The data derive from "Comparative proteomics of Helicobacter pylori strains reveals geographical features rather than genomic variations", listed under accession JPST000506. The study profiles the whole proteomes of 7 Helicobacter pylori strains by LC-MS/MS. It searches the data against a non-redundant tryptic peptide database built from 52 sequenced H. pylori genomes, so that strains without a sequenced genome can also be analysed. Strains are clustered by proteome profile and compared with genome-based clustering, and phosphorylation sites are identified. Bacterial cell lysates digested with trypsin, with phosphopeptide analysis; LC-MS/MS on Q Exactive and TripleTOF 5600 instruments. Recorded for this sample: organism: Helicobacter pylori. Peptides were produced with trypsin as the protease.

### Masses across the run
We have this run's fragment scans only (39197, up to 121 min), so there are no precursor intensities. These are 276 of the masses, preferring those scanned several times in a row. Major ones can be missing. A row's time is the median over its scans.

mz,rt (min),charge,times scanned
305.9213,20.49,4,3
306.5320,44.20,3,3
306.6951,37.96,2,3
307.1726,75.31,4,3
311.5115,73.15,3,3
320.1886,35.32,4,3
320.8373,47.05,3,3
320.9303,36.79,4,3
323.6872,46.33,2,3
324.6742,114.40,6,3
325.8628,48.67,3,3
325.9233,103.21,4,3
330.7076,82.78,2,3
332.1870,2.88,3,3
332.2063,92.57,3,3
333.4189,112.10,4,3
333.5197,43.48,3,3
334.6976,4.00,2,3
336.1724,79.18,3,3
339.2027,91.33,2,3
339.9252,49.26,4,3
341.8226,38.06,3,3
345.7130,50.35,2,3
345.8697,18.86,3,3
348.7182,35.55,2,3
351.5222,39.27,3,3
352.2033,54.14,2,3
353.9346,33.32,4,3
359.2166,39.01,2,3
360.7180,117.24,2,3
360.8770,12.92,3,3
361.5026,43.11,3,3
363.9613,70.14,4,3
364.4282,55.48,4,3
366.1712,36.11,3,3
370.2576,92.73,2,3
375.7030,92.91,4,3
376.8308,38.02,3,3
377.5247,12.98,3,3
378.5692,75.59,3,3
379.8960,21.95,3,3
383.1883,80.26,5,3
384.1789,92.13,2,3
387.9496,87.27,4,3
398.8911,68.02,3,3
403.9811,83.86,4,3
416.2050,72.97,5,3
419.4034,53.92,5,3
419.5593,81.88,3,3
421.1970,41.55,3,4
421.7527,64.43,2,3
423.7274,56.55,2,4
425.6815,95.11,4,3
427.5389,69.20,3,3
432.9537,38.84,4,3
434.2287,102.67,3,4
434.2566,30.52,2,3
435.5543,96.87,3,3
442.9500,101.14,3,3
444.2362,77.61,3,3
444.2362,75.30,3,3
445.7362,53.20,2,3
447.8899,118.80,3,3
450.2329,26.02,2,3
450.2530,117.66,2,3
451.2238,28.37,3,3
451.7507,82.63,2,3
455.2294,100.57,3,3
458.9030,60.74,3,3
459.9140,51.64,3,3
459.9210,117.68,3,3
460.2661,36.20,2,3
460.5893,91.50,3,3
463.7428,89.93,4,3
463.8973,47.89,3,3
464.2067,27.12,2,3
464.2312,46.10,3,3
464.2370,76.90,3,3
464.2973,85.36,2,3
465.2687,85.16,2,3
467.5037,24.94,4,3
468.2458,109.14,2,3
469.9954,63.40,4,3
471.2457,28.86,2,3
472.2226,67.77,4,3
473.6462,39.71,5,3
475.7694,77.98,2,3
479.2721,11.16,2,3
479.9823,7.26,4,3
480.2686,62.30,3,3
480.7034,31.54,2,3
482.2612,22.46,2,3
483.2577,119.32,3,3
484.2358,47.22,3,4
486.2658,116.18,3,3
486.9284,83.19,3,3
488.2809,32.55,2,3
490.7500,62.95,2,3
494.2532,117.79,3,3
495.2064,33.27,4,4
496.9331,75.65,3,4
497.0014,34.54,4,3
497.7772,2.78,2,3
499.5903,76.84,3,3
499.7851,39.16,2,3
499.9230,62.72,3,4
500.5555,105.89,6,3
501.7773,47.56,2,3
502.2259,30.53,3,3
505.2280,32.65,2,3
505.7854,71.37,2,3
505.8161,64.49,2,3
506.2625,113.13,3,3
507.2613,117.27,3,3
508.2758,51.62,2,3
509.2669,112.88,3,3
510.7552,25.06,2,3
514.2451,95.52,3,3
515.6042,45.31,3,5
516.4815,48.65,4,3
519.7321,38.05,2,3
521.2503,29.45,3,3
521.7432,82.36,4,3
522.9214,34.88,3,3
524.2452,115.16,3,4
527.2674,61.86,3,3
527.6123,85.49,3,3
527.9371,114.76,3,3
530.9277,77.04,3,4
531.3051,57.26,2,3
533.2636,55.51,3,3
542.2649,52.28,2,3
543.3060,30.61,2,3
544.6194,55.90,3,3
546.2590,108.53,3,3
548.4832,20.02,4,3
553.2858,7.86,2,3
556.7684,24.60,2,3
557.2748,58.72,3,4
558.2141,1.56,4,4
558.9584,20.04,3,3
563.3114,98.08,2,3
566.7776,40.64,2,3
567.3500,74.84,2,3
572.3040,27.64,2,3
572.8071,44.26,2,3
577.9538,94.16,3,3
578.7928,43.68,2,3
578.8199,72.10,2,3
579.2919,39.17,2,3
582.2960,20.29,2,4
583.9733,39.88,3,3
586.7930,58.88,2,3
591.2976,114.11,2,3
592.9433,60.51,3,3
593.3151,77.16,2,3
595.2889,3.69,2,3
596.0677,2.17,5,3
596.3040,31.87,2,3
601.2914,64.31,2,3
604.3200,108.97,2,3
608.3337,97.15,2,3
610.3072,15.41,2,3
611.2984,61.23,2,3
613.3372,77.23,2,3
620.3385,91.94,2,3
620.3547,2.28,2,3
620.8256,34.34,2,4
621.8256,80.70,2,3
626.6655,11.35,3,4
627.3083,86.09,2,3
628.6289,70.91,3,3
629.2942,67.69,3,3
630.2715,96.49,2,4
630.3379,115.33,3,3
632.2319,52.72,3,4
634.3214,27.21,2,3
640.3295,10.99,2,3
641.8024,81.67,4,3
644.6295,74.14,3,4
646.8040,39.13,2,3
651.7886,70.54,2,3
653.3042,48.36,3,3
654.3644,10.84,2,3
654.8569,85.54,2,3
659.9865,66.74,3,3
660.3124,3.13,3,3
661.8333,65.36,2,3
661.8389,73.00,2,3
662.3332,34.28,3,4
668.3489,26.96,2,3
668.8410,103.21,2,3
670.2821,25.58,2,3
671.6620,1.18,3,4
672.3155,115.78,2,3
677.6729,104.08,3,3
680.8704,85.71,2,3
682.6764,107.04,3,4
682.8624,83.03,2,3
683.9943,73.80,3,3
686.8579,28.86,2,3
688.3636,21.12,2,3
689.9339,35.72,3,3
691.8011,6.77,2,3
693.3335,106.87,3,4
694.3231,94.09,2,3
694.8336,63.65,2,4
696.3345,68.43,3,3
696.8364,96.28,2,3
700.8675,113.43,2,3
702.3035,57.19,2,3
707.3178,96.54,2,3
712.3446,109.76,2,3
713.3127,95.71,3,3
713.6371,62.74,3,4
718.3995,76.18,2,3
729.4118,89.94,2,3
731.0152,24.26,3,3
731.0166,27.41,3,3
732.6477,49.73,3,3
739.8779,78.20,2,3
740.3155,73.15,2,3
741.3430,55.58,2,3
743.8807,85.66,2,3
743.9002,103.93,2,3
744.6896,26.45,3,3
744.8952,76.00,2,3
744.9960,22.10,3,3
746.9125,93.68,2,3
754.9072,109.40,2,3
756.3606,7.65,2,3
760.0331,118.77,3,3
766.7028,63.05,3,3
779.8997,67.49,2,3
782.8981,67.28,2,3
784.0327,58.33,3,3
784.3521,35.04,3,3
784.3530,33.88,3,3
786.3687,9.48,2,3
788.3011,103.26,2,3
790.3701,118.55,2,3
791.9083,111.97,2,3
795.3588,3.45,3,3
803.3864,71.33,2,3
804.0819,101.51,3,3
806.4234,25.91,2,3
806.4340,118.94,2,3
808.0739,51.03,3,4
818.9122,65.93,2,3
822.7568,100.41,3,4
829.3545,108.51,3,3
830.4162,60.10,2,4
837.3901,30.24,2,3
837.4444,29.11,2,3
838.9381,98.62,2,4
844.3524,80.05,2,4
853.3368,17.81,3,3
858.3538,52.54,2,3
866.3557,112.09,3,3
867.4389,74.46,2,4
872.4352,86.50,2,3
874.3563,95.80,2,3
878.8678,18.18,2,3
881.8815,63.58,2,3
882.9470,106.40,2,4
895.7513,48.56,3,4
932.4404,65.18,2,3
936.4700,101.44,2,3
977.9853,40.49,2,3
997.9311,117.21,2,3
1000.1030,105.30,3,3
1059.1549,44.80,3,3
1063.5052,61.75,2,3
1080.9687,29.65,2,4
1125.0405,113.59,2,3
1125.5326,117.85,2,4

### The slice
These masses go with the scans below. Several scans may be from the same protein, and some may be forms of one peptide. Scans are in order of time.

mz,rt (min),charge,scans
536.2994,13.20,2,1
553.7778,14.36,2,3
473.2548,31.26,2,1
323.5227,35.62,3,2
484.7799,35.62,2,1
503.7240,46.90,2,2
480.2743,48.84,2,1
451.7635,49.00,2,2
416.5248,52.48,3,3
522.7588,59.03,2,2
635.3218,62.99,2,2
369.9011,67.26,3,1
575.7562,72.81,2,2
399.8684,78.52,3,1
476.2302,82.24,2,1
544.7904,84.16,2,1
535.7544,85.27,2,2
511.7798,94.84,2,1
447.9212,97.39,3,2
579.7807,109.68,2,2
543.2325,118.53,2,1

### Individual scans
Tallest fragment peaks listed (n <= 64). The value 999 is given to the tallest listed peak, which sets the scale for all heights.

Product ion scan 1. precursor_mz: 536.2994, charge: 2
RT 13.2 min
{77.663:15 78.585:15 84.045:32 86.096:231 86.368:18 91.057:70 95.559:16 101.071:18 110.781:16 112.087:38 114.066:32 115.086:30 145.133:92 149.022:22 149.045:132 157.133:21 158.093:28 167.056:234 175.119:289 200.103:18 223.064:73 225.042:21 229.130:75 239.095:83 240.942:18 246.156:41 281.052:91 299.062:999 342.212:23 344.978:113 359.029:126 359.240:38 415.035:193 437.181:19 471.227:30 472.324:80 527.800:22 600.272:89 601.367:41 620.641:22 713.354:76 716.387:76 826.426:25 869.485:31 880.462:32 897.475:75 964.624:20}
Assigned peaks:
- y1 +R, 175.119
- y2 +A, 246.156
- y3 +L, 359.240
- y4 +I, 472.324
- y5 +E, 601.367
- y6 +D, 716.387
- b2 +QA, 200.103
- b4 +RD, 471.227
- b5 +E, 600.272
- b6 +I, 713.354
- b8 +LA, 897.475
- y1-NH3, 158.093
- y2-NH3, 229.130
- y3-NH3, 342.212
- b8-NH3, 880.462
- a1, 101.071
- a8, 869.485
- Imm-E-H2O, 84.045
- Imm-L/I, 86.096
- Imm-R-NH3, 112.087
Call: QARDEILAR (secure)
Source protein: Acetone carboxylase subunit alpha (F7209_03990, A0ABD6HIV7)

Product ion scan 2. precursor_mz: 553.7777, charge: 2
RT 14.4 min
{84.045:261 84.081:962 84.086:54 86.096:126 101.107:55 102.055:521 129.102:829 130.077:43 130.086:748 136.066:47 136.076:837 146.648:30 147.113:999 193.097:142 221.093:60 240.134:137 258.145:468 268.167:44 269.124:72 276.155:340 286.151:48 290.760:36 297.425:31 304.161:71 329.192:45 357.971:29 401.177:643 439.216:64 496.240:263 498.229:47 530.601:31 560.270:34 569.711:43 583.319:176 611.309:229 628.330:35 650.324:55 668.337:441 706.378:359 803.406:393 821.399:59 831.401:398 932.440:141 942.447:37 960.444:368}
Assigned peaks:
- y1 +K, 147.113
- y2 +E, 276.155
- y3 +Y, 439.216
- y4 +G, 496.240
- y6 +PI, 706.378
- y7 +D, 821.399
- b2 +ER, 286.151
- b3 +D, 401.177
- b4 +P, 498.229
- b5 +I, 611.309
- b6 +G, 668.337
- b7 +Y, 831.401
- b8 +E, 960.444
- y1-H2O, 129.102
- y1-NH3, 130.086
- y2-H2O, 258.145
- b2-NH3, 269.124
- b6-H2O, 650.324
- a1, 102.055
- a5, 583.319
- a7, 803.406
- int. GY-CO, 193.097
- int. GY, 221.093
- int. PIG, 268.167
- int. PIGYE, 560.270
- Imm-E-H2O, 84.045
- Imm-K-NH3, 84.081
- Imm-L/I, 86.096
- Imm-K, 101.107
- Imm-Y, 136.076
Call: ERDPIGYEK (secure)
Source protein: Acetone carboxylase subunit alpha (F7209_03990, A0ABD6HIV7)

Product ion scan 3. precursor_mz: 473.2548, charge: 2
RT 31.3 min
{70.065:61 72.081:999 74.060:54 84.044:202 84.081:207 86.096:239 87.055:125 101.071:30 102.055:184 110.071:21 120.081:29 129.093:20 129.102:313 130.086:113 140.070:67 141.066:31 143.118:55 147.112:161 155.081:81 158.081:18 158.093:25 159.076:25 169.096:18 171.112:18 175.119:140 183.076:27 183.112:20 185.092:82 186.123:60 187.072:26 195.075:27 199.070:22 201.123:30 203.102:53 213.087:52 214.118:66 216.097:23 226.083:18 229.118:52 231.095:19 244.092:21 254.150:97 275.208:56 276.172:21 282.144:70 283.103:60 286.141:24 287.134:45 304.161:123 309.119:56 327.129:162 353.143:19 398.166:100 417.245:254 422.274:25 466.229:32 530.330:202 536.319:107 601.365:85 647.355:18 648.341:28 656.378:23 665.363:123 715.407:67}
Assigned peaks:
- y1 +R, 175.119
- y2 +E, 304.161
- y3 +L, 417.245
- y4 +I, 530.330
- y5 +A, 601.365
- y6 +N, 715.407
- b2 +ET, 231.095
- y1-NH3, 158.093
- y2-NH3, 287.134
- b2-H2O, 213.087
- b3-H2O, 327.129
- b4-H2O, 398.166
- a1, 102.055
- a2, 203.102
- Imm-T, 74.060
- Imm-E-H2O, 84.044
- Imm-L/I, 86.096
- Imm-N, 87.055
Call: ETNAILER (probable) or ETNALIER (outside chance)
Source protein: Dual-specificity RNA methyltransferase RlmN (rlmN, O25970)

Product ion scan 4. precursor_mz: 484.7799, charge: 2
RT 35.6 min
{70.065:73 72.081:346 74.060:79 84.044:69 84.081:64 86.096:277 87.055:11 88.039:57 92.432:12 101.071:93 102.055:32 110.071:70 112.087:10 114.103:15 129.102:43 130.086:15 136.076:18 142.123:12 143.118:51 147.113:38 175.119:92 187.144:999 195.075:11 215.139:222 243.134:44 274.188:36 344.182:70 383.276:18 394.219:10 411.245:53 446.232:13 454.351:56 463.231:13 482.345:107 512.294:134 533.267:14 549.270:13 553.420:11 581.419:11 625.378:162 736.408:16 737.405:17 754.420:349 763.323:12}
Assigned peaks:
- y1 +R, 175.119
- y2 +V, 274.188
- y3 +H, 411.245
- y4 +T, 512.294
- y5 +I, 625.378
- y6 +E, 754.420
- b2 +TI, 215.139
- b3 +E, 344.182
- y3-NH3, 394.219
- y6-H2O, 736.408
- a1, 74.060
- a2, 187.144
- int. IE, 243.134
- Imm-V, 72.081
- Imm-E-H2O, 84.044
- Imm-L/I, 86.096
- Imm-E, 102.055
- Imm-H, 110.071
- Imm-R-NH3, 112.087
Call: TIEITHVR (secure)
Source protein: Dual-specificity RNA methyltransferase RlmN (rlmN, O25970)

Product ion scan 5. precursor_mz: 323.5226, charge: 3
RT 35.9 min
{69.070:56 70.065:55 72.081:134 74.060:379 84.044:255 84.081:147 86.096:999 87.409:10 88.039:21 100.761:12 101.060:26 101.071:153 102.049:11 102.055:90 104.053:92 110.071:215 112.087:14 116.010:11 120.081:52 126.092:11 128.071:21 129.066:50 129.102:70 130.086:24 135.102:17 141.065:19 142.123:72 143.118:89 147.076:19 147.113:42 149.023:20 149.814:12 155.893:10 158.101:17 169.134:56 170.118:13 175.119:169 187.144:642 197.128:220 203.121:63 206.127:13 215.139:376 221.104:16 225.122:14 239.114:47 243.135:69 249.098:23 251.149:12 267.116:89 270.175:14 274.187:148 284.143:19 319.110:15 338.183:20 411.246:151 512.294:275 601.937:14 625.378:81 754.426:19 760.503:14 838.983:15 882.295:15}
Same neutral mass as scan 4, in a different charge state and at about the same time. Recurring here: scan 4's b2, y1, y2, y3, y4, y5 and y6.
Assigned peaks:
- y1 +R, 175.119
- y2 +V, 274.187
- y3 +H, 411.246
- y3 2+, 206.127
- y4 +T, 512.294
- y5 +I, 625.378
- y6 +E, 754.426
- b2 +TI, 215.139
- b2-H2O, 197.128
- a1, 74.060
- a2, 187.144
- int. TH-H2O, 221.104
- int. IE-H2O, 225.122
- int. TH, 239.114
- int. IE, 243.135
- int. THV, 338.183
- Imm-V, 72.081
- Imm-E-H2O, 84.044
- Imm-L/I, 86.096
- Imm-E, 102.055
- Imm-H, 110.071
- Imm-R-NH3, 112.087
Call: TIEITHVR (secure)
Source protein: Dual-specificity RNA methyltransferase RlmN (rlmN, O25970)

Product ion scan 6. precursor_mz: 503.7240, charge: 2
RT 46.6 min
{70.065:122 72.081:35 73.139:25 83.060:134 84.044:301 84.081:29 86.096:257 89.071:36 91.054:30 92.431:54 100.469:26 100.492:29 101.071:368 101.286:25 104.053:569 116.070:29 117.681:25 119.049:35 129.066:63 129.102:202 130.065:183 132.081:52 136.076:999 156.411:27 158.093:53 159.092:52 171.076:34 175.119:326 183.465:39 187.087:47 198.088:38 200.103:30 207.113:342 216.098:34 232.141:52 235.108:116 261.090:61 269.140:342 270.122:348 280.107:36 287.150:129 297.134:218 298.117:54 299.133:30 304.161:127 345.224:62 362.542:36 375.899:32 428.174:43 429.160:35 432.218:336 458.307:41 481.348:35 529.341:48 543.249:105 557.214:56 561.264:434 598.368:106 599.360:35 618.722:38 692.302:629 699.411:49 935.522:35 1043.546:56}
Assigned peaks:
- y1 +R, 175.119
- y2 +E, 304.161
- y3 +Q, 432.218
- y4 +E, 561.264
- y5 +M, 692.302
- y1-NH3, 158.093
- y4-H2O, 543.249
- b2-H2O, 297.134
- b2-NH3, 298.117
- b3-H2O, 428.174
- b3-NH3, 429.160
- b4-H2O, 557.214
- a1, 101.071
- a2, 287.150
- int. ME, 261.090
- Imm-E-H2O, 84.044
- Imm-M, 104.053
- Imm-W, 159.092
Call: QWMEQER (secure)
Source protein: Acetone carboxylase subunit alpha (F7209_03990, A0ABD6HIV7)

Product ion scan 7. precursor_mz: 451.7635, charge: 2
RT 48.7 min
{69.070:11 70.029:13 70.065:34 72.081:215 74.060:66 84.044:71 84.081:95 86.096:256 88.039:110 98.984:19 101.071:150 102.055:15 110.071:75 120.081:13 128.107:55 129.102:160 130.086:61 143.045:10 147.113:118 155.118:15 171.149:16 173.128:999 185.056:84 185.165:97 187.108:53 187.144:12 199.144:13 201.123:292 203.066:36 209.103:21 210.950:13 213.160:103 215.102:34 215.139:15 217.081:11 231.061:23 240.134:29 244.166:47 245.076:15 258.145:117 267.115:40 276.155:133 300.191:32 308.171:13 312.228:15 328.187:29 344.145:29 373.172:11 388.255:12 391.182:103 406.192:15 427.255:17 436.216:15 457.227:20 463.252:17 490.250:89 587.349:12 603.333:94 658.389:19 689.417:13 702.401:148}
Assigned peaks:
- y1 +K, 147.113
- y2 +E, 276.155
- y3 +D, 391.182
- y4 +V, 490.250
- y5 +L, 603.333
- y6 +V, 702.401
- b2 +TV, 201.123
- b3 +V, 300.191
- y1-H2O, 129.102
- y1-NH3, 130.086
- y2-H2O, 258.145
- y3-H2O, 373.172
- a1, 74.060
- a2, 173.128
- int. VV-CO, 171.149
- int. VL-CO, 185.165
- int. VD-CO, 187.108
- int. VV, 199.144
- int. VL, 213.160
- int. VD, 215.102
- int. DE-CO, 217.081
- int. DE, 245.076
- int. VVL, 312.228
- int. LVD, 328.187
- int. VDE, 344.145
- int. VLVD, 427.255
- int. LVDE, 457.227
- Imm-V, 72.081
- Imm-E-H2O, 84.044
- Imm-K-NH3, 84.081
- Imm-L/I, 86.096
- Imm-D, 88.039
- Imm-E, 102.055
Call: TVVLVDEK (secure)
Source protein: Acetone carboxylase subunit alpha (F7209_03990, A0ABD6HIV7)

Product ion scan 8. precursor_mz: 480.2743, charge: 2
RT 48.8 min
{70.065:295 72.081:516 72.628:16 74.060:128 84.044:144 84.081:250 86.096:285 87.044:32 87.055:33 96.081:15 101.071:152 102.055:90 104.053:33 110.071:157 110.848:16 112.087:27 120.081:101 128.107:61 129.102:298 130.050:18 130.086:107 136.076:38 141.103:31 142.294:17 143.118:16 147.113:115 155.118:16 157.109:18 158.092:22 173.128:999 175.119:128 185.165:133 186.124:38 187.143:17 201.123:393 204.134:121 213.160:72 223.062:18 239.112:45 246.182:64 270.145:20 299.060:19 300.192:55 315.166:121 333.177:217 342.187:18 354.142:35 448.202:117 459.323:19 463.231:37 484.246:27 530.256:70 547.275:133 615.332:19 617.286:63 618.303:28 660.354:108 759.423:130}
Compared with scan 7, this peptide measures about 57.02 Da heavier. The peaks in common include scan 7's b2, b3 and y1. Shifted by that mass: that scan's y2 to 333.177, y3 to 448.202, y4 to 547.275, y5 to 660.354, y6 to 759.423.
Assigned peaks:
- y1 +K, 147.113
- y2 +E[+57.0215], 333.177
- y3 +D, 448.202
- y4 +V, 547.275
- y5 +L, 660.354
- y6 +V, 759.423
- b2 +TV, 201.123
- b3 +V, 300.192
- y1-H2O, 129.102
- y1-NH3, 130.086
- y2-H2O, 315.166
- a1, 74.060
- a2, 173.128
- int. VL-CO, 185.165
- int. VL, 213.160
- Imm-V, 72.081
- Imm-K-NH3, 84.081
- Imm-L/I, 86.096
Call: TVVLVDE[+57.0215]K (favoured)
Source protein: Acetone carboxylase subunit alpha (F7209_03990, A0ABD6HIV7), if the peptide is right

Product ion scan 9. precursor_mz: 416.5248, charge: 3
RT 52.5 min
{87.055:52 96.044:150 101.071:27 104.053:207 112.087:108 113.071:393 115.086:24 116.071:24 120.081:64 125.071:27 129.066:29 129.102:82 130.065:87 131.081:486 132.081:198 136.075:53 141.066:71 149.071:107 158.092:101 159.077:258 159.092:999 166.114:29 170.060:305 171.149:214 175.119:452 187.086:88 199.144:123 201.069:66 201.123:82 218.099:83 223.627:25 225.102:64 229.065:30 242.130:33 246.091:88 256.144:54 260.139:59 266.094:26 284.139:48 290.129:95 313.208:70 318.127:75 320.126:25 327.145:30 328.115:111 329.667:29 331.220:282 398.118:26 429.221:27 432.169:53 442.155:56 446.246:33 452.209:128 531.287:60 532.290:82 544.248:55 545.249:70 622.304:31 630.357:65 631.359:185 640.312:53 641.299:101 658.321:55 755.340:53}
Assigned peaks:
- y1 +R, 175.119
- y2 +R, 331.220
- y2 2+, 166.114
- y3 +D, 446.246
- y3 2+, 223.627
- y5 +PD, 658.321
- y5 2+, 329.667
- y7 2+ +MN, 452.209
- y8 2+ +W, 545.249
- b2 +GT, 159.077
- y1-NH3, 158.092
- y2-H2O, 313.208
- y3-NH3, 429.221
- y4-NH3, 544.248
- y5-H2O, 640.312
- y5-NH3, 641.299
- y6-NH3, 755.340
- b2-H2O, 141.066
- b3-H2O, 327.145
- a2, 131.081
- int. MN, 246.091
- int. WM, 318.127
- int. PDD, 328.115
- int. WMN, 432.169
- int. NPDD, 442.155
- Imm-N, 87.055
- Imm-M, 104.053
- Imm-R-NH3, 112.087
- Imm-W, 159.092
Call: GTWMNPDDRR (secure)
Source protein: Acetone carboxylase subunit alpha (F7209_03990, A0ABD6HIV7)

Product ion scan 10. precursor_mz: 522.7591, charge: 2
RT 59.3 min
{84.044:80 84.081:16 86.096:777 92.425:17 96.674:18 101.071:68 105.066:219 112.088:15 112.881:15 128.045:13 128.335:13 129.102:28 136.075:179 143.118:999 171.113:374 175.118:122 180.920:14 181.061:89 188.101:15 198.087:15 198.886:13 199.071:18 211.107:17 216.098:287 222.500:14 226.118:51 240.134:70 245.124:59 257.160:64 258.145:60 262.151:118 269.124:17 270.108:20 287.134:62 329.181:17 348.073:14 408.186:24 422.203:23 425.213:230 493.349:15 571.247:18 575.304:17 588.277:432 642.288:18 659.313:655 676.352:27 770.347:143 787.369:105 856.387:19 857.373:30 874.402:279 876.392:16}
Assigned peaks:
- y1 +R, 175.118
- y2 +S, 262.151
- y3 +Y, 425.213
- y4 +Y, 588.277
- y5 +A, 659.313
- y6 +Q, 787.369
- y7 +S, 874.402
- b2 +GL, 171.113
- b3 +S, 258.145
- y2-NH3, 245.124
- y3-NH3, 408.186
- y4-NH3, 571.247
- y5-NH3, 642.288
- y6-NH3, 770.347
- y7-H2O, 856.387
- y7-NH3, 857.373
- b3-H2O, 240.134
- a2, 143.118
- int. SQ-CO, 188.101
- int. SQ-H2O, 198.087
- int. SQ, 216.098
- int. SQA-H2O, 269.124
- int. SQA, 287.134
- int. LSQ, 329.181
- Imm-Q-NH3, 84.044
- Imm-L/I, 86.096
- Imm-Q, 101.071
- Imm-R-NH3, 112.088
- Imm-Y, 136.075
Call: GLSQAYYSR (secure)
Source protein: Acetone carboxylase subunit alpha (F7209_03990, A0ABD6HIV7)

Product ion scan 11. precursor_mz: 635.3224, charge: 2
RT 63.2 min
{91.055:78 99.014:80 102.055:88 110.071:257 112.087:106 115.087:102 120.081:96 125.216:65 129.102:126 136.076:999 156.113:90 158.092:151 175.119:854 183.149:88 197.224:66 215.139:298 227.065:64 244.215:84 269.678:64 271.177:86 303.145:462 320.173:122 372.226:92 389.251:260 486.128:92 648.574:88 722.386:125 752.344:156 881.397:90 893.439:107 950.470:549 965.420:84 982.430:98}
Assigned peaks:
- y1 +R, 175.119
- y3 +TL, 389.251
- y6 +GFE, 722.386
- y8 +GN, 893.439
- y9 +G, 950.470
- b2 +YR, 320.173
- b6 2+, 303.145
- b7 +F, 752.344
- b8 +E, 881.397
- b9 +T, 982.430
- y1-NH3, 158.092
- y2-NH3, 271.177
- y3-NH3, 372.226
- b9-NH3, 965.420
- int. TL, 215.139
- Imm-E, 102.055
- Imm-R-NH3, 112.087
- Imm-F, 120.081
- Imm-Y, 136.076
Call: YRGGNGFETLR (secure)
Source protein: Acetone carboxylase subunit alpha (F7209_03990, A0ABD6HIV7)

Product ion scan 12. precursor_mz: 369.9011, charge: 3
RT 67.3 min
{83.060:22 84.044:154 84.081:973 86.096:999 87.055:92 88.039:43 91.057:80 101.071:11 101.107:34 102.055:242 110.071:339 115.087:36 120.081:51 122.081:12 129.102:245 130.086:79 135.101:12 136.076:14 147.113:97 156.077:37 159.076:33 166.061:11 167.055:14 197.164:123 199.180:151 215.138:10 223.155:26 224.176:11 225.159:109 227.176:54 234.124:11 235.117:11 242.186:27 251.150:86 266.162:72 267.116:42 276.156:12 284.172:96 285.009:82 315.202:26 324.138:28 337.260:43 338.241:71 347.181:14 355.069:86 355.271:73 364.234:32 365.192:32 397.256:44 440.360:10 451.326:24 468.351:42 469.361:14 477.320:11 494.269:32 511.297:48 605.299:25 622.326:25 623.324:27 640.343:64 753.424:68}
Assigned peaks:
- y1 +K, 147.113
- y2 +H, 284.172
- y3 +L, 397.256
- y4 +N, 511.297
- y5 +E, 640.343
- y6 +L, 753.424
- b2 +KL, 242.186
- b3 +I, 355.271
- b4 +L, 468.351
- y1-H2O, 129.102
- y1-NH3, 130.086
- y2-H2O, 266.162
- y4-NH3, 494.269
- y5-H2O, 622.326
- b2-H2O, 224.176
- b2-NH3, 225.159
- b3-H2O, 337.260
- b3-NH3, 338.241
- b4-NH3, 451.326
- a1, 101.107
- a4, 440.360
- int. LI-CO, 199.180
- int. LH-CO, 223.155
- int. LI, 227.176
- int. LH, 251.150
- int. NLH, 365.192
- Imm-E-H2O, 84.044
- Imm-K-NH3, 84.081
- Imm-L/I, 86.096
- Imm-N, 87.055
- Imm-E, 102.055
- Imm-H, 110.071
Call: KLILENLHK (secure)
Source protein: UDP-4-amino-4,6-dideoxy-N-acetyl-beta-L-altrosamine transaminase (pseC, A0A7K1P253)

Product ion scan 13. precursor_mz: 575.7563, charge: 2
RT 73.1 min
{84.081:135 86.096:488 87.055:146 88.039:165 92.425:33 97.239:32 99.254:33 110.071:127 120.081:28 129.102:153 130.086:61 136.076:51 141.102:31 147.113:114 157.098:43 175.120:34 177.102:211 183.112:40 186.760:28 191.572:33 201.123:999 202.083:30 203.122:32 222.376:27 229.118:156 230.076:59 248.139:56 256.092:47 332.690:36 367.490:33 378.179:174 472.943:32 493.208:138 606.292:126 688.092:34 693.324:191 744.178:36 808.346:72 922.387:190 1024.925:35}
Assigned peaks:
- y1 +K, 147.113
- y3 +C[+57.0215]A, 378.179
- y4 +D, 493.208
- y5 +L, 606.292
- y6 +S, 693.324
- y7 +D, 808.346
- y8 +N, 922.387
- b2 +DL, 229.118
- y1-H2O, 129.102
- y1-NH3, 130.086
- a1, 88.039
- a2, 201.123
- int. ND-CO, 202.083
- int. ND, 230.076
- Imm-K-NH3, 84.081
- Imm-L/I, 86.096
- Imm-N, 87.055
Call: DLNDSLDC[+57.0215]AK (secure)
Source protein: Dual-specificity RNA methyltransferase RlmN (rlmN, O25970)

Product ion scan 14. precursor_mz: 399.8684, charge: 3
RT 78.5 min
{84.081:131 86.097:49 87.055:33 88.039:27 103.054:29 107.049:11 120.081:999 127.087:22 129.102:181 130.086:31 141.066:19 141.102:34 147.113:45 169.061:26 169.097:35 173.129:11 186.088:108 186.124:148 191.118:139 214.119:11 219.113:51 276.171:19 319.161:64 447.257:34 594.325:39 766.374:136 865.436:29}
Assigned peaks:
- y1 +K, 147.113
- y3 +GD, 319.161
- y4 +K, 447.257
- y5 +F, 594.325
- y7 +GD, 766.374
- y8 +V, 865.436
- b2 +FA, 219.113
- y1-H2O, 129.102
- y1-NH3, 130.086
- a2, 191.118
- int. AN, 186.088
- int. KG, 186.124
- int. NV, 214.119
- int. FK, 276.171
- Imm-K-NH3, 84.081
- Imm-N, 87.055
- Imm-D, 88.039
- Imm-F, 120.081
Call: FANVGDFKGDK (secure)
Source protein: Cytochrome-c peroxidase (EC518_04005, A0A438XQ41)

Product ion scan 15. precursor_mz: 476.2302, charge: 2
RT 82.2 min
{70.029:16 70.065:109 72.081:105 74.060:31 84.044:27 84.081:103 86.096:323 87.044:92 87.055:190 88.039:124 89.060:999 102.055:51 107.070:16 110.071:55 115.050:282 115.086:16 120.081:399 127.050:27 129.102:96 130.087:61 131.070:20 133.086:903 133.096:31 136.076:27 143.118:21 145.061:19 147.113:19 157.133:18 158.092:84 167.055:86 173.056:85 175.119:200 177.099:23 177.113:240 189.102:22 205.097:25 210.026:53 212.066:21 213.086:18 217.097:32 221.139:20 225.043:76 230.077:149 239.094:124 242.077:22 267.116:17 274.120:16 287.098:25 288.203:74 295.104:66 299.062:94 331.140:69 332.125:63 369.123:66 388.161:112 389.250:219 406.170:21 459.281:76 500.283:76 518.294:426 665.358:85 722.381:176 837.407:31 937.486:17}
Compared with scan 11, the neutral mass is about 318.18 Da lighter. Recurring here: scan 11's y1, y3 and y6.
Assigned peaks:
- y1 +R, 175.119
- y2 +L, 288.203
- y3 +T, 389.250
- y4 +E, 518.294
- y5 +F, 665.358
- y6 +G, 722.381
- y7 +N[+0.9840], 837.407
- b2 +GG, 115.050
- b3 +N[+0.9840], 230.077
- b4 +G, 287.098
- y1-NH3, 158.092
- y4-H2O, 500.283
- b3-H2O, 212.066
- a2, 87.055
- Imm-T, 74.060
- Imm-E-H2O, 84.044
- Imm-L/I, 86.096
- Imm-E, 102.055
- Imm-F, 120.081
Call: GGN[+0.9840]GFETLR (secure)
Source protein: Acetone carboxylase subunit alpha (F7209_03990, A0ABD6HIV7)

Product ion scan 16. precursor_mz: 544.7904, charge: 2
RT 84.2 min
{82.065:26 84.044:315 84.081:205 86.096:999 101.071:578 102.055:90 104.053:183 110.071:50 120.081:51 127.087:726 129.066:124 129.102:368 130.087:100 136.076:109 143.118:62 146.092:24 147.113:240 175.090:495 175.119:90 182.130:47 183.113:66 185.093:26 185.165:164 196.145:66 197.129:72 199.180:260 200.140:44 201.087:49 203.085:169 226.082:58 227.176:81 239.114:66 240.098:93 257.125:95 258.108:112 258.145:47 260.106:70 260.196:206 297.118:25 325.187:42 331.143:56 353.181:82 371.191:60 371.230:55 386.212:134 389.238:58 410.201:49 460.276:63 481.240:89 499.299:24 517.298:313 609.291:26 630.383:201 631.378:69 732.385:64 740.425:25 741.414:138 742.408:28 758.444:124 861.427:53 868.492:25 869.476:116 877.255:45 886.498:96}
Assigned peaks:
- y1 +K, 147.113
- y2 +I, 260.196
- y3 +E, 389.238
- y4 +A, 460.276
- y5 +G, 517.298
- y6 +L, 630.383
- y7 +Q, 758.444
- y8 +Q, 886.498
- b2 +AM, 203.085
- b3 +Q, 331.143
- y1-H2O, 129.102
- y1-NH3, 130.087
- y3-H2O, 371.230
- y7-H2O, 740.425
- y7-NH3, 741.414
- y8-H2O, 868.492
- y8-NH3, 869.476
- a2, 175.090
- int. GA, 129.066
- int. AE, 201.087
- int. GAE-H2O, 240.098
- int. QQ, 257.125
- int. GAE, 258.108
- int. MQ, 260.106
- int. LGAE, 371.191
- Imm-E-H2O, 84.044
- Imm-K-NH3, 84.081
- Imm-L/I, 86.096
- Imm-Q, 101.071
- Imm-E, 102.055
- Imm-M, 104.053
Call: AMQQLGAEIK (secure)
Source protein: a variant or close relative of UDP-N-acetylglucosamine 1-carboxyvinyltransferase (murA, P56189)

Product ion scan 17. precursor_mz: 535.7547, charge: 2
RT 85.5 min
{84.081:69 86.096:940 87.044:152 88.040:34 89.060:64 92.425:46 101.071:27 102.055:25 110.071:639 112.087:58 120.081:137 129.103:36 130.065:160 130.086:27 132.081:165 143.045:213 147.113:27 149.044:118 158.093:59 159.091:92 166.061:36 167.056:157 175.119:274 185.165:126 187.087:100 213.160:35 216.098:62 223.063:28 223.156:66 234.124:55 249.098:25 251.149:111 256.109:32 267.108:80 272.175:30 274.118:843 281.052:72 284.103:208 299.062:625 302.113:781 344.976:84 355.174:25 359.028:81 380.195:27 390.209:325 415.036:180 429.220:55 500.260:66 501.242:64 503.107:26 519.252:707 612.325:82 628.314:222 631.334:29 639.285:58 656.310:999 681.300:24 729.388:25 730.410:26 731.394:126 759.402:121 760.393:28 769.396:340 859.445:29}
Assigned peaks:
- y1 +R, 175.119
- y3 +SQ, 390.209
- y4 +E, 519.252
- y5 +H, 656.310
- y6 +L, 769.396
- b2 +DW, 302.113
- b5 +LHE, 681.300
- y1-NH3, 158.093
- y4-H2O, 501.242
- y5-NH3, 639.285
- b2-H2O, 284.103
- a1, 88.040
- a2, 274.118
- int. SQ, 216.098
- int. LH-CO, 223.156
- int. HE-H2O, 249.098
- int. LH, 251.149
- int. HE, 267.108
- int. LHE, 380.195
- Imm-L/I, 86.096
- Imm-Q, 101.071
- Imm-E, 102.055
- Imm-H, 110.071
- Imm-R-NH3, 112.087
- Imm-W, 159.091
Call: DWLHESQR (secure)
Source protein: Acetone carboxylase subunit alpha (F7209_03990, A0ABD6HIV7)

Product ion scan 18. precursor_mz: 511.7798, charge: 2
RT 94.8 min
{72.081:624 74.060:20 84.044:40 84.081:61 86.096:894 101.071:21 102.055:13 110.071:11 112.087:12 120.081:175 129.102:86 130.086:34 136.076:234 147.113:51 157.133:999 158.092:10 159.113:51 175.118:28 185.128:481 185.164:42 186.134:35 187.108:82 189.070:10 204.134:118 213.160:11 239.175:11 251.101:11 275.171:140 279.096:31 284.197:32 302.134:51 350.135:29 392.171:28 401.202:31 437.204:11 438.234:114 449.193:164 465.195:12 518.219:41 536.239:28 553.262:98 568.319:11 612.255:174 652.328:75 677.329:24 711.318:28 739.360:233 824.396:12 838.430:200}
Assigned peaks:
- y1 +K, 147.113
- y2 +G, 204.134
- y3 +A, 275.171
- y4 +Y, 438.234
- y5 +D, 553.262
- y6 +V, 652.328
- y7 +S, 739.360
- y8 +V, 838.430
- b2 +AI, 185.128
- b3 +V, 284.197
- y1-H2O, 129.102
- y1-NH3, 130.086
- y2-NH3, 187.108
- y5-NH3, 536.239
- a2, 157.133
- int. IV-CO, 185.164
- int. IV, 213.160
- int. DY-CO, 251.101
- int. DY, 279.096
- int. SVD, 302.134
- int. DYA, 350.135
- int. VSVD, 401.202
- int. SVDY, 465.195
- Imm-V, 72.081
- Imm-K-NH3, 84.081
- Imm-L/I, 86.096
- Imm-Y, 136.076
- b2 isotope, 186.134
Call: AIVSVDYAGK (secure)
Source protein: UDP-4-amino-4,6-dideoxy-N-acetyl-beta-L-altrosamine transaminase (pseC, A0A7K1P253)

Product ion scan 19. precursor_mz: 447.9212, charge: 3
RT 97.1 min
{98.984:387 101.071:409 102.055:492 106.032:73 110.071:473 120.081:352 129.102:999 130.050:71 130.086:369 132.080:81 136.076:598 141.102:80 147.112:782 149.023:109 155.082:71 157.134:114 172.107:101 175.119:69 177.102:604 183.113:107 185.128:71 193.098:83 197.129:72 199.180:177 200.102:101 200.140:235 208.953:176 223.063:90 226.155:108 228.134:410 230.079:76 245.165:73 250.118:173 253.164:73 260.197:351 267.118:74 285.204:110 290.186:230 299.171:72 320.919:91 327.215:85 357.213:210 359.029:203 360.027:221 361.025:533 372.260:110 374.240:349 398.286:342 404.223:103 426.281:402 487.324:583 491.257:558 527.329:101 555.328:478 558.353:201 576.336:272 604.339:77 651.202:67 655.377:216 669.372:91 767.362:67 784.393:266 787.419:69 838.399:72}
Assigned peaks:
- y1 +K, 147.112
- y2 +L, 260.197
- y3 +N, 374.240
- y4 +L, 487.324
- y5 +A, 558.353
- y7 +ND, 787.419
- b3 +IRG, 327.215
- b4 +V, 426.281
- b5 +E, 555.328
- b6 +N, 669.372
- b7 +D, 784.393
- y1-H2O, 129.102
- y1-NH3, 130.086
- y3-NH3, 357.213
- y6-H2O, 655.377
- b2-NH3, 253.164
- b7-NH3, 767.362
- b8-NH3, 838.399
- a4, 398.286
- a5, 527.329
- int. ALN, 299.171
- Imm-E, 102.055
Call: IRGVENDALNLK (secure)
Source protein: UDP-N-acetylglucosamine 1-carboxyvinyltransferase (murA, P56189)

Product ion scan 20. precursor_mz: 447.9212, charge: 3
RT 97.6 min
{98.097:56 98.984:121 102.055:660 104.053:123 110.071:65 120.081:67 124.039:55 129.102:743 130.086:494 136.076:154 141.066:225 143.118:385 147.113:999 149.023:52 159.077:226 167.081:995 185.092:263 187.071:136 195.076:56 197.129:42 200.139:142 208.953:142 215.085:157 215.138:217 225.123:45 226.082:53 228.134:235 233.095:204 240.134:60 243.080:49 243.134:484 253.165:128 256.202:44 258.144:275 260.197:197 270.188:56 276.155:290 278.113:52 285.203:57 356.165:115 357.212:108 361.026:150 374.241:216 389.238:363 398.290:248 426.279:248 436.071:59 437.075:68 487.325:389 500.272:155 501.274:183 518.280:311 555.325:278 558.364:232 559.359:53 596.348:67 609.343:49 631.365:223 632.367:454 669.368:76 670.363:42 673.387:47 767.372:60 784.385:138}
The same precursor as scan 19. Shared peaks include scan 19's b5, b6, b7, y1, y2, y3, y4 and y5.
Assigned peaks:
- y1 +K, 147.113
- y2 +L, 260.197
- y3 +N, 374.241
- y4 +L, 487.325
- y5 +A, 558.364
- y6 +D, 673.387
- b2 +IR, 270.188
- b4 +GV, 426.279
- b5 +E, 555.325
- b6 +N, 669.368
- b7 +D, 784.385
- y1-H2O, 129.102
- y1-NH3, 130.086
- y3-NH3, 357.212
- b2-NH3, 253.165
- b7-NH3, 767.372
- a4, 398.290
- Imm-E, 102.055
Call: IRGVENDALNLK (secure)
Source protein: UDP-N-acetylglucosamine 1-carboxyvinyltransferase (murA, P56189)

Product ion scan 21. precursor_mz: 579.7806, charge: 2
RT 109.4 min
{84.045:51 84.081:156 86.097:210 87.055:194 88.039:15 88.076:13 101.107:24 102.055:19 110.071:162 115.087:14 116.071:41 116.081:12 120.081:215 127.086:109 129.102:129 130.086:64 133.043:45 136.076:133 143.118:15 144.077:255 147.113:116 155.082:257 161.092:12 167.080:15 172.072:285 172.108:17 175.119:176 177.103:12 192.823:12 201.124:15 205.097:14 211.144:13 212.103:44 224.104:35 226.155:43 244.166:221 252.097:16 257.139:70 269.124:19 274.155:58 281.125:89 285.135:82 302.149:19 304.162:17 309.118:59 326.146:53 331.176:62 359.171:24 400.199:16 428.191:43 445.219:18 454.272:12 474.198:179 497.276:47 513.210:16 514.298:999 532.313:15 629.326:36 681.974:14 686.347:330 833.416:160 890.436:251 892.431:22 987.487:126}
Assigned peaks:
- y1 +R, 175.119
- y2 +E, 304.162
- y4 +PI, 514.298
- y5 +D, 629.326
- y6 +G, 686.347
- y7 +F, 833.416
- y8 +G, 890.436
- y9 +P, 987.487
- b2 +[+57.0215]-GG, 172.072
- b3 +P, 269.124
- b4 +G, 326.146
- y4-NH3, 497.276
- a1, 87.055
- a2, 144.077
- int. GP-CO, 127.086
- int. GP, 155.082
- int. GF-CO, 177.103
- int. GF, 205.097
- int. PI, 211.144
- int. GPG, 212.103
- int. PGF, 302.149
- int. GPGF, 359.171
- int. PGFGD, 474.198
- Imm-E-H2O, 84.045
- Imm-L/I, 86.097
- Imm-D, 88.039
- Imm-E, 102.055
- Imm-F, 120.081
Call: [+57.0215]-GGPGFGDPIER (favoured)
Source protein: Acetone carboxylase subunit alpha (F7209_03990, A0ABD6HIV7), if the peptide is right

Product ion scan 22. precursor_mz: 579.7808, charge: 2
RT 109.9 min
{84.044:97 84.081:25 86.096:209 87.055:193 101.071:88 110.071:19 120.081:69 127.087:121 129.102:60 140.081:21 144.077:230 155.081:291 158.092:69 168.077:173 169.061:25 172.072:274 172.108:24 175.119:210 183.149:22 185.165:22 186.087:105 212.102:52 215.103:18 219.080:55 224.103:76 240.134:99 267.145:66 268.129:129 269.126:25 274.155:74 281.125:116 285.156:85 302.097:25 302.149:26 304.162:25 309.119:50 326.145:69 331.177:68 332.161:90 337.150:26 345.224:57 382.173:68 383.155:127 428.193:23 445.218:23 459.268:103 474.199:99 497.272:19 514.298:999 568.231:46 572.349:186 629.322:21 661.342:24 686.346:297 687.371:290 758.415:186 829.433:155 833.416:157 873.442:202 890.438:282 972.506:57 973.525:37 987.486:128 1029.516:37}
Assigned peaks:
- y1 +R, 175.119
- y2 +E, 304.162
- y4 +PI, 514.298
- y5 +D, 629.322
- y6 +G, 686.346
- y7 +F, 833.416
- y8 +G, 890.438
- y9 +P, 987.486
- b2 +[+57.0215]-GG, 172.072
- b3 +P, 269.126
- b4 +G, 326.145
- y1-NH3, 158.092
- y4-NH3, 497.272
- a1, 87.055
- a2, 144.077
- int. GP-CO, 127.087
- int. GP, 155.081
- int. GPG, 212.102
- int. PGF, 302.149
- int. PGFGD, 474.199
- Imm-E-H2O, 84.044
- Imm-L/I, 86.096
- Imm-F, 120.081
Call: [+57.0215]-GGPGFGDPIER (favoured)
Source protein: Acetone carboxylase subunit alpha (F7209_03990, A0ABD6HIV7), if the peptide is right

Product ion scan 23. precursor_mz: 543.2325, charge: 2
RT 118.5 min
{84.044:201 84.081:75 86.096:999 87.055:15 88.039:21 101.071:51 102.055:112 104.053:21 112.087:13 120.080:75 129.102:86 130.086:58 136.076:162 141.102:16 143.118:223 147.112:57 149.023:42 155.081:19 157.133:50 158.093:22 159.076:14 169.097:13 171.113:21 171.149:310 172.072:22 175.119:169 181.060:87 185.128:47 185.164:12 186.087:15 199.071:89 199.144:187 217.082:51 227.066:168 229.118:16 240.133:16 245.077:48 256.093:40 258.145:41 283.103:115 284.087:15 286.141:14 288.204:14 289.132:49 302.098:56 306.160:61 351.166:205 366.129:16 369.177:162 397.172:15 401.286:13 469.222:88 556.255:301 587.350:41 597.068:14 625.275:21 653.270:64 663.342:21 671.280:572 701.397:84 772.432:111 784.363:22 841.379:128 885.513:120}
Assigned peaks:
- y1 +R, 175.119
- y2 +M, 306.160
- y3 +Y, 469.222
- y4 +S, 556.255
- y5 +D, 671.280
- y6 +I, 784.363
- y7 +G, 841.379
- b2 +ED, 245.077
- b3 +G, 302.098
- y1-NH3, 158.093
- y2-NH3, 289.132
- y5-H2O, 653.270
- b2-H2O, 227.066
- b3-H2O, 284.087
- b4-H2O, 397.172
- a1, 102.055
- a2, 217.082
- int. GI-CO, 143.118
- int. GI, 171.113
- int. ID, 229.118
- int. DGI, 286.141
- int. DSY, 366.129
- Imm-E-H2O, 84.044
- Imm-L/I, 86.096
- Imm-D, 88.039
- Imm-M, 104.053
- Imm-R-NH3, 112.087
- Imm-Y, 136.076
Call: EDGIDSYMR (secure)
Source protein: Acetone carboxylase subunit alpha (F7209_03990, A0ABD6HIV7)
Likely co-fragmented peptide: VVLANGEIIR (2+), giving b2 199.144, y2 288.204, y3 401.286, y5 587.350, y6 701.397, y7 772.432, y8 885.513

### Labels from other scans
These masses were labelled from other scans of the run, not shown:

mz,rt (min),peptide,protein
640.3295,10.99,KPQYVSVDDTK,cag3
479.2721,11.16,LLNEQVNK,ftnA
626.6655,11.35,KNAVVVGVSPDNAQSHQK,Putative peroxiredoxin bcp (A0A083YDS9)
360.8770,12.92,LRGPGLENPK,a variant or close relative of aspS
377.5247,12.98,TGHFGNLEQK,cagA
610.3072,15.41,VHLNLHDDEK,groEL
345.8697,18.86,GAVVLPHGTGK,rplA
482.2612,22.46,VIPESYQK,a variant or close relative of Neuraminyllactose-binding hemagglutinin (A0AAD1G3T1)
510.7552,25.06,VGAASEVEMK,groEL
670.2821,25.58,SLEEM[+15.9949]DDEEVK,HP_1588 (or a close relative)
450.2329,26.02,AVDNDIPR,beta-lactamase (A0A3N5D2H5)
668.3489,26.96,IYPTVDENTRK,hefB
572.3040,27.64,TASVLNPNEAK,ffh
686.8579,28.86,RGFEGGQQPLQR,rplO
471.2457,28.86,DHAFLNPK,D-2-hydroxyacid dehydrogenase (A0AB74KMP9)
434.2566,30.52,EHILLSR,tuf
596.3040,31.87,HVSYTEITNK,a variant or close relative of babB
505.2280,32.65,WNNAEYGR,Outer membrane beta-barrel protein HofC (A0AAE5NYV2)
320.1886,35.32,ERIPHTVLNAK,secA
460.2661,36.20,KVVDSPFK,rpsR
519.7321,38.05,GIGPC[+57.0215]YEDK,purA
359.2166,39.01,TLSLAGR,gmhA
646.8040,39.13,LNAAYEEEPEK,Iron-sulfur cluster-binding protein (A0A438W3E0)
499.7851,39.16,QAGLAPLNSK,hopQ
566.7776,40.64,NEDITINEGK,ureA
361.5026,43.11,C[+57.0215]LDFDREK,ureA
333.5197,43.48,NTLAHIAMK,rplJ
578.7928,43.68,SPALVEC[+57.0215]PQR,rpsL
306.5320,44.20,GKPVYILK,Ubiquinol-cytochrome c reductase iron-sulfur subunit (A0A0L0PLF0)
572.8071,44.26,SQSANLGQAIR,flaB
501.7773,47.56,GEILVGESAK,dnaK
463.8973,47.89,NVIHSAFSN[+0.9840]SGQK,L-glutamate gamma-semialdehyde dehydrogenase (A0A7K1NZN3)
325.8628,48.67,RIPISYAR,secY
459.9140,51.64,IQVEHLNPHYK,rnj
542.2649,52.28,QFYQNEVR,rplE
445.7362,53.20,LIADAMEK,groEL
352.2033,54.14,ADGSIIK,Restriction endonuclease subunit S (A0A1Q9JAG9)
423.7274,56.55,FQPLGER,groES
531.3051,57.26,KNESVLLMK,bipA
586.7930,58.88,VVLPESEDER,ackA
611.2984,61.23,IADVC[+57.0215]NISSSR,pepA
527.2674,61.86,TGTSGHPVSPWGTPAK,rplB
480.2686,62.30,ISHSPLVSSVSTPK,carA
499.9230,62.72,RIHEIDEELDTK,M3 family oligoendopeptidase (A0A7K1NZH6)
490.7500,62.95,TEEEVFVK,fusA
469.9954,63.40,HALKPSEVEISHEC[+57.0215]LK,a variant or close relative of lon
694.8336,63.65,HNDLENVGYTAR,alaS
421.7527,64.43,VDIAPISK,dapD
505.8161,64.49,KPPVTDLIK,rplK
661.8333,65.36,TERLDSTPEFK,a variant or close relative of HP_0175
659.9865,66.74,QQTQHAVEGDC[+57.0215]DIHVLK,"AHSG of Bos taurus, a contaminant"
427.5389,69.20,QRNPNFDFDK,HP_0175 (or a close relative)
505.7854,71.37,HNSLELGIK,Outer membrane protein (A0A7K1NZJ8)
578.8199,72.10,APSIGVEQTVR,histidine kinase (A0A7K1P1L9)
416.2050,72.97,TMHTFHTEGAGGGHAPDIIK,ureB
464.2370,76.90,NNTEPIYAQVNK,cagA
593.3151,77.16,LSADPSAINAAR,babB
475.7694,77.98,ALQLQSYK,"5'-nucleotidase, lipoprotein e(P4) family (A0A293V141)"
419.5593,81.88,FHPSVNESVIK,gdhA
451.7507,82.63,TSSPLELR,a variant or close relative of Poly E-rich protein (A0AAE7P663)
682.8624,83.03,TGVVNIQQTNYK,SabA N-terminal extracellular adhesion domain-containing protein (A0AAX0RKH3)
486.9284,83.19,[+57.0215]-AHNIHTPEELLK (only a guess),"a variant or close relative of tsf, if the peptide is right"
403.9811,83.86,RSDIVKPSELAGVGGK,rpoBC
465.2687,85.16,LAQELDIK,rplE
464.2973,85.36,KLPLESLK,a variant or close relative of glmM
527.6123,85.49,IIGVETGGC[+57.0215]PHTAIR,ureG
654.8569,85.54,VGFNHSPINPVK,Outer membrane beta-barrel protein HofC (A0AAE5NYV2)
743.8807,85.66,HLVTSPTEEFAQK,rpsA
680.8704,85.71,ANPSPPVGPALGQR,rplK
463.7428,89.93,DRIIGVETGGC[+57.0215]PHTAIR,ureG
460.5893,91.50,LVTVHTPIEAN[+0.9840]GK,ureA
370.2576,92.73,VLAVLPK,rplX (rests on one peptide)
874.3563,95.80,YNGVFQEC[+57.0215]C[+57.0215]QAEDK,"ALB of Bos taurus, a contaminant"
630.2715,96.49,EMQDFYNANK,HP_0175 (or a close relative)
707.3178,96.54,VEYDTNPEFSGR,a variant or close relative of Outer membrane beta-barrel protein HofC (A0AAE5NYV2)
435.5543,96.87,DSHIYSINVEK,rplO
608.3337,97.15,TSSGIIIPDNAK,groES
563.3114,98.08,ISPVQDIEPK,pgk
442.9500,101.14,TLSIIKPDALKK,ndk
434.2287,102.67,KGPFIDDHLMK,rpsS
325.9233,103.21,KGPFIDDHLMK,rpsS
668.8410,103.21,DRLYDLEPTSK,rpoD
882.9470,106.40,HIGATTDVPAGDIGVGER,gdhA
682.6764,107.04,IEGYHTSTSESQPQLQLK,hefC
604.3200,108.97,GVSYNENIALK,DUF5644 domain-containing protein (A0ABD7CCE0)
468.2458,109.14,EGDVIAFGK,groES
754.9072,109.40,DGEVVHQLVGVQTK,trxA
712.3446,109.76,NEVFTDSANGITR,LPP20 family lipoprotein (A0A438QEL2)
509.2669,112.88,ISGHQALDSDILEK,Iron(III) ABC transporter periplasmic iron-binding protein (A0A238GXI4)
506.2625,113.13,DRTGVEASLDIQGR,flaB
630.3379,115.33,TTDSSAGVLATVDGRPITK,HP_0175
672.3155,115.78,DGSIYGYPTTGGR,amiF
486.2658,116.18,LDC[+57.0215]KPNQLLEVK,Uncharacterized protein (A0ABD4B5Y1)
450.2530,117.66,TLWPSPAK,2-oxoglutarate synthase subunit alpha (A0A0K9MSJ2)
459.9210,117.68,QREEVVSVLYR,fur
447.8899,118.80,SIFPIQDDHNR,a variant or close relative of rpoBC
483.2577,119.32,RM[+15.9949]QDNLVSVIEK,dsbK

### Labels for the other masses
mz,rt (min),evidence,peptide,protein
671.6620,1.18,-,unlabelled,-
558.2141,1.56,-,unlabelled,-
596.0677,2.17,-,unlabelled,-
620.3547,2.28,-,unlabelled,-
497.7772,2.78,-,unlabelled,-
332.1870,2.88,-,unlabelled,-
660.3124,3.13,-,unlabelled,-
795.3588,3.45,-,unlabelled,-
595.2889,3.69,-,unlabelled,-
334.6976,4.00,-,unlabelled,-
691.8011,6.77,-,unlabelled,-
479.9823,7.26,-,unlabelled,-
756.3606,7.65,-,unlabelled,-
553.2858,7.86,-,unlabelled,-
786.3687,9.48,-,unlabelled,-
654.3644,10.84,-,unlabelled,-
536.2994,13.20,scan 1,QARDEILAR,Acetone carboxylase subunit alpha (A0ABD6HIV7)
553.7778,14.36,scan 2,ERDPIGYEK,Acetone carboxylase subunit alpha (A0ABD6HIV7)
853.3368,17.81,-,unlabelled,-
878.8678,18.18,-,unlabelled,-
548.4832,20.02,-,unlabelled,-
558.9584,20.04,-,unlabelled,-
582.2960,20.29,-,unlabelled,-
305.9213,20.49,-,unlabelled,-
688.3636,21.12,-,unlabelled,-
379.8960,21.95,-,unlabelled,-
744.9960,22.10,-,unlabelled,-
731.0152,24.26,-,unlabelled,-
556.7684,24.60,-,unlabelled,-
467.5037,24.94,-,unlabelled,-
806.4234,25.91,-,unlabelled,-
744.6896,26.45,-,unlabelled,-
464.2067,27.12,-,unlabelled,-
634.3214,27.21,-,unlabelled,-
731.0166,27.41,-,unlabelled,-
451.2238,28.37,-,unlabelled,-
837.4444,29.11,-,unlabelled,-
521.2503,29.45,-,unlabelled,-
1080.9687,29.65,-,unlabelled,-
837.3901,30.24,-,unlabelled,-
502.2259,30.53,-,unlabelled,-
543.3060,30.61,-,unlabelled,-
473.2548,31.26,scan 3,ETNAILER,rlmN
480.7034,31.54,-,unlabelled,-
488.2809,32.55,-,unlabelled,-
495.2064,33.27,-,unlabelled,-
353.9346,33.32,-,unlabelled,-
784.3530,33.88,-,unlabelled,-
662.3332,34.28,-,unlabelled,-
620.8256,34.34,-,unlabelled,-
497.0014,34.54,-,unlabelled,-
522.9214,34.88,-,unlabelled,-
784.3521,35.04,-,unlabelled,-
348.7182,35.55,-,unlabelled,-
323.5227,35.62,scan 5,TIEITHVR,rlmN
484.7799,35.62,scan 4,TIEITHVR,rlmN
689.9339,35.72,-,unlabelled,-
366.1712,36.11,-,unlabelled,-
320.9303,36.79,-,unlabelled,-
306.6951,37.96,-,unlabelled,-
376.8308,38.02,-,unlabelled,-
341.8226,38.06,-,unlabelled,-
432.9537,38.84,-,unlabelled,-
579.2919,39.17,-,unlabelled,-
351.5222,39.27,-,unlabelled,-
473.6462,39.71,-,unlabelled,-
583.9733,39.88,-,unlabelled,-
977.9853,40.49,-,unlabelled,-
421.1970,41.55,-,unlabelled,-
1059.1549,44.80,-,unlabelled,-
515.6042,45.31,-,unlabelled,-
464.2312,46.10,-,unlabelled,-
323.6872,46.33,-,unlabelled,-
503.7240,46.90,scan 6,QWMEQER,Acetone carboxylase subunit alpha (A0ABD6HIV7)
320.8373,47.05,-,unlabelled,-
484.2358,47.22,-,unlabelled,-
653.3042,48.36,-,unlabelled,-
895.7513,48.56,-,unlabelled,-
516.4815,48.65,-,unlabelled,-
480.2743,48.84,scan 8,TVVLVDE[+57.0215]K (uncertain),"Acetone carboxylase subunit alpha (A0ABD6HIV7), if the peptide is right"
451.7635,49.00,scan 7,TVVLVDEK,Acetone carboxylase subunit alpha (A0ABD6HIV7)
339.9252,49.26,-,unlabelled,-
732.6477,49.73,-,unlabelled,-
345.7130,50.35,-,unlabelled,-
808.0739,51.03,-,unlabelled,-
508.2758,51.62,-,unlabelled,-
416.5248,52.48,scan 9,GTWMNPDDRR,Acetone carboxylase subunit alpha (A0ABD6HIV7)
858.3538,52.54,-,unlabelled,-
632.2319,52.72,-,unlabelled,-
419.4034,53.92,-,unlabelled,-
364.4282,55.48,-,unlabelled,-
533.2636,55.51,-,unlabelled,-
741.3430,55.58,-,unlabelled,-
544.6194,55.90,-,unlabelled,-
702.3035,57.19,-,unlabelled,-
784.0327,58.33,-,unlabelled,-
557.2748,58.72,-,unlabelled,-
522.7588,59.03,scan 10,GLSQAYYSR,Acetone carboxylase subunit alpha (A0ABD6HIV7)
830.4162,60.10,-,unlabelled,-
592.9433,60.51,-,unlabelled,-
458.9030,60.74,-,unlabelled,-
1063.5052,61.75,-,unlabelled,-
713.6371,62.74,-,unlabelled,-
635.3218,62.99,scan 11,YRGGNGFETLR,Acetone carboxylase subunit alpha (A0ABD6HIV7)
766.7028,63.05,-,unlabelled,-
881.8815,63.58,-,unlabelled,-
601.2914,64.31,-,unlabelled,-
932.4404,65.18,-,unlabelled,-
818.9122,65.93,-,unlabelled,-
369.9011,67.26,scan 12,KLILENLHK,pseC
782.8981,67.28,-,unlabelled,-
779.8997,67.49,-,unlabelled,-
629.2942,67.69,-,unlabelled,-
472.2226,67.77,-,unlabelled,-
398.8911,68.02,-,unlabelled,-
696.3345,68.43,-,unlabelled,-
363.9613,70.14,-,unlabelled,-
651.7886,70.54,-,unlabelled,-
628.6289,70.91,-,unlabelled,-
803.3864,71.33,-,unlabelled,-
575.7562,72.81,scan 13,DLNDSLDC[+57.0215]AK,rlmN
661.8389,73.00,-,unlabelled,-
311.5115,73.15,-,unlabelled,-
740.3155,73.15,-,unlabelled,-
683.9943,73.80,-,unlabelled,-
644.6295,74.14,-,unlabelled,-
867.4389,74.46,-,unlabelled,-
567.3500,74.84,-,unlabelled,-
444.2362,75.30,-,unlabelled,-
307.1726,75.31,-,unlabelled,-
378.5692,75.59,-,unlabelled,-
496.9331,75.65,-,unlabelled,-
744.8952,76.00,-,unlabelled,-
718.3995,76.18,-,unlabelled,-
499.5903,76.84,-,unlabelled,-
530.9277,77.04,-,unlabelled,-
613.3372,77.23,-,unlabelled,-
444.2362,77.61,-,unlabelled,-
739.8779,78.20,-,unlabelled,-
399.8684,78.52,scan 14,FANVGDFKGDK,Cytochrome-c peroxidase (A0A438XQ41)
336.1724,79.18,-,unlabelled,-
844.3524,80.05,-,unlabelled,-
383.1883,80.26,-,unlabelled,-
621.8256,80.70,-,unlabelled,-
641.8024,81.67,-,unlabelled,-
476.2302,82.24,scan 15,GGN[+0.9840]GFETLR,Acetone carboxylase subunit alpha (A0ABD6HIV7)
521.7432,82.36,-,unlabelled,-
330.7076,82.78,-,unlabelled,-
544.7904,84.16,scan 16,AMQQLGAEIK,a variant or close relative of murA
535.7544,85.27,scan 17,DWLHESQR,Acetone carboxylase subunit alpha (A0ABD6HIV7)
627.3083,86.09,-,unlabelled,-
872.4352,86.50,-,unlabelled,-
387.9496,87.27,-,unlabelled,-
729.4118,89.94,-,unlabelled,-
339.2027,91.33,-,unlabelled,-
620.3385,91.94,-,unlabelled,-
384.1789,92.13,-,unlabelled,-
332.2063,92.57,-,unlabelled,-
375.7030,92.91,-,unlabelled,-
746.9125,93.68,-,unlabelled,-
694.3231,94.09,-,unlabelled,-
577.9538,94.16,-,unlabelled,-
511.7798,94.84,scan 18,AIVSVDYAGK,pseC
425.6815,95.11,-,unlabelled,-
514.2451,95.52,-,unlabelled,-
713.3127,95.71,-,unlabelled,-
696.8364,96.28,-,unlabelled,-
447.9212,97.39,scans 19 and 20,IRGVENDALNLK,murA
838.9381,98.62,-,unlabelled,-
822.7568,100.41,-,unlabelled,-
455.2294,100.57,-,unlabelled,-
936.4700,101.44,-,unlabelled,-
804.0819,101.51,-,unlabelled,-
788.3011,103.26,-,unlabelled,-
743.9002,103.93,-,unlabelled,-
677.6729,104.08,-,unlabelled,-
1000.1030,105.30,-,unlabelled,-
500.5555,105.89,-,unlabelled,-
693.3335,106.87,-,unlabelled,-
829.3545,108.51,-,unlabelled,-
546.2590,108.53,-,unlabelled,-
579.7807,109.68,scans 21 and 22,[+57.0215]-GGPGFGDPIER (uncertain),"Acetone carboxylase subunit alpha (A0ABD6HIV7), if the peptide is right"
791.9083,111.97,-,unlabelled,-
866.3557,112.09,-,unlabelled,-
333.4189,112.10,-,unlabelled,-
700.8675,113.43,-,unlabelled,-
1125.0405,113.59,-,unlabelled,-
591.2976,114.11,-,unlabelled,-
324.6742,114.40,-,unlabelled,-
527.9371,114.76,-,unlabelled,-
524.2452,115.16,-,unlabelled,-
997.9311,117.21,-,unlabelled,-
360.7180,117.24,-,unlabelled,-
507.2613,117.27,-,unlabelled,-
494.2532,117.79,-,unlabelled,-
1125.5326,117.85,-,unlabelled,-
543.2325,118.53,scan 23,EDGIDSYMR,Acetone carboxylase subunit alpha (A0ABD6HIV7)
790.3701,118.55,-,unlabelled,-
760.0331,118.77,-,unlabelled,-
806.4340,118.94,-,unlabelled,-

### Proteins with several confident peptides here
- Scans 1, 2, 6, 7, 9, 10, 11, 15, 17 and 23: 10 peptides of Acetone carboxylase subunit alpha (F7209_03990, A0ABD6HIV7). These scans cover residues 13-21, 38-46, 202-209, 241-249, 372-381, 401-409, 501-511, 684-690 and 758-765 of its 765 residues. Scans 8, 21 and 22 may belong here too.
- Scans 3, 4, 5 and 13: 3 peptides of Dual-specificity RNA methyltransferase RlmN (rlmN, O25970). These scans cover residues 61-68, 103-110 and 274-283 of its 357 residues.
- Scans 12 and 18: 2 peptides of UDP-4-amino-4,6-dideoxy-N-acetyl-beta-L-altrosamine transaminase (pseC, A0A7K1P253). These scans cover residues 124-133 and 299-307 of its 386 residues.
- Scans 16, 19 and 20: 2 peptides of UDP-N-acetylglucosamine 1-carboxyvinyltransferase (murA, P56189) or of its close relatives.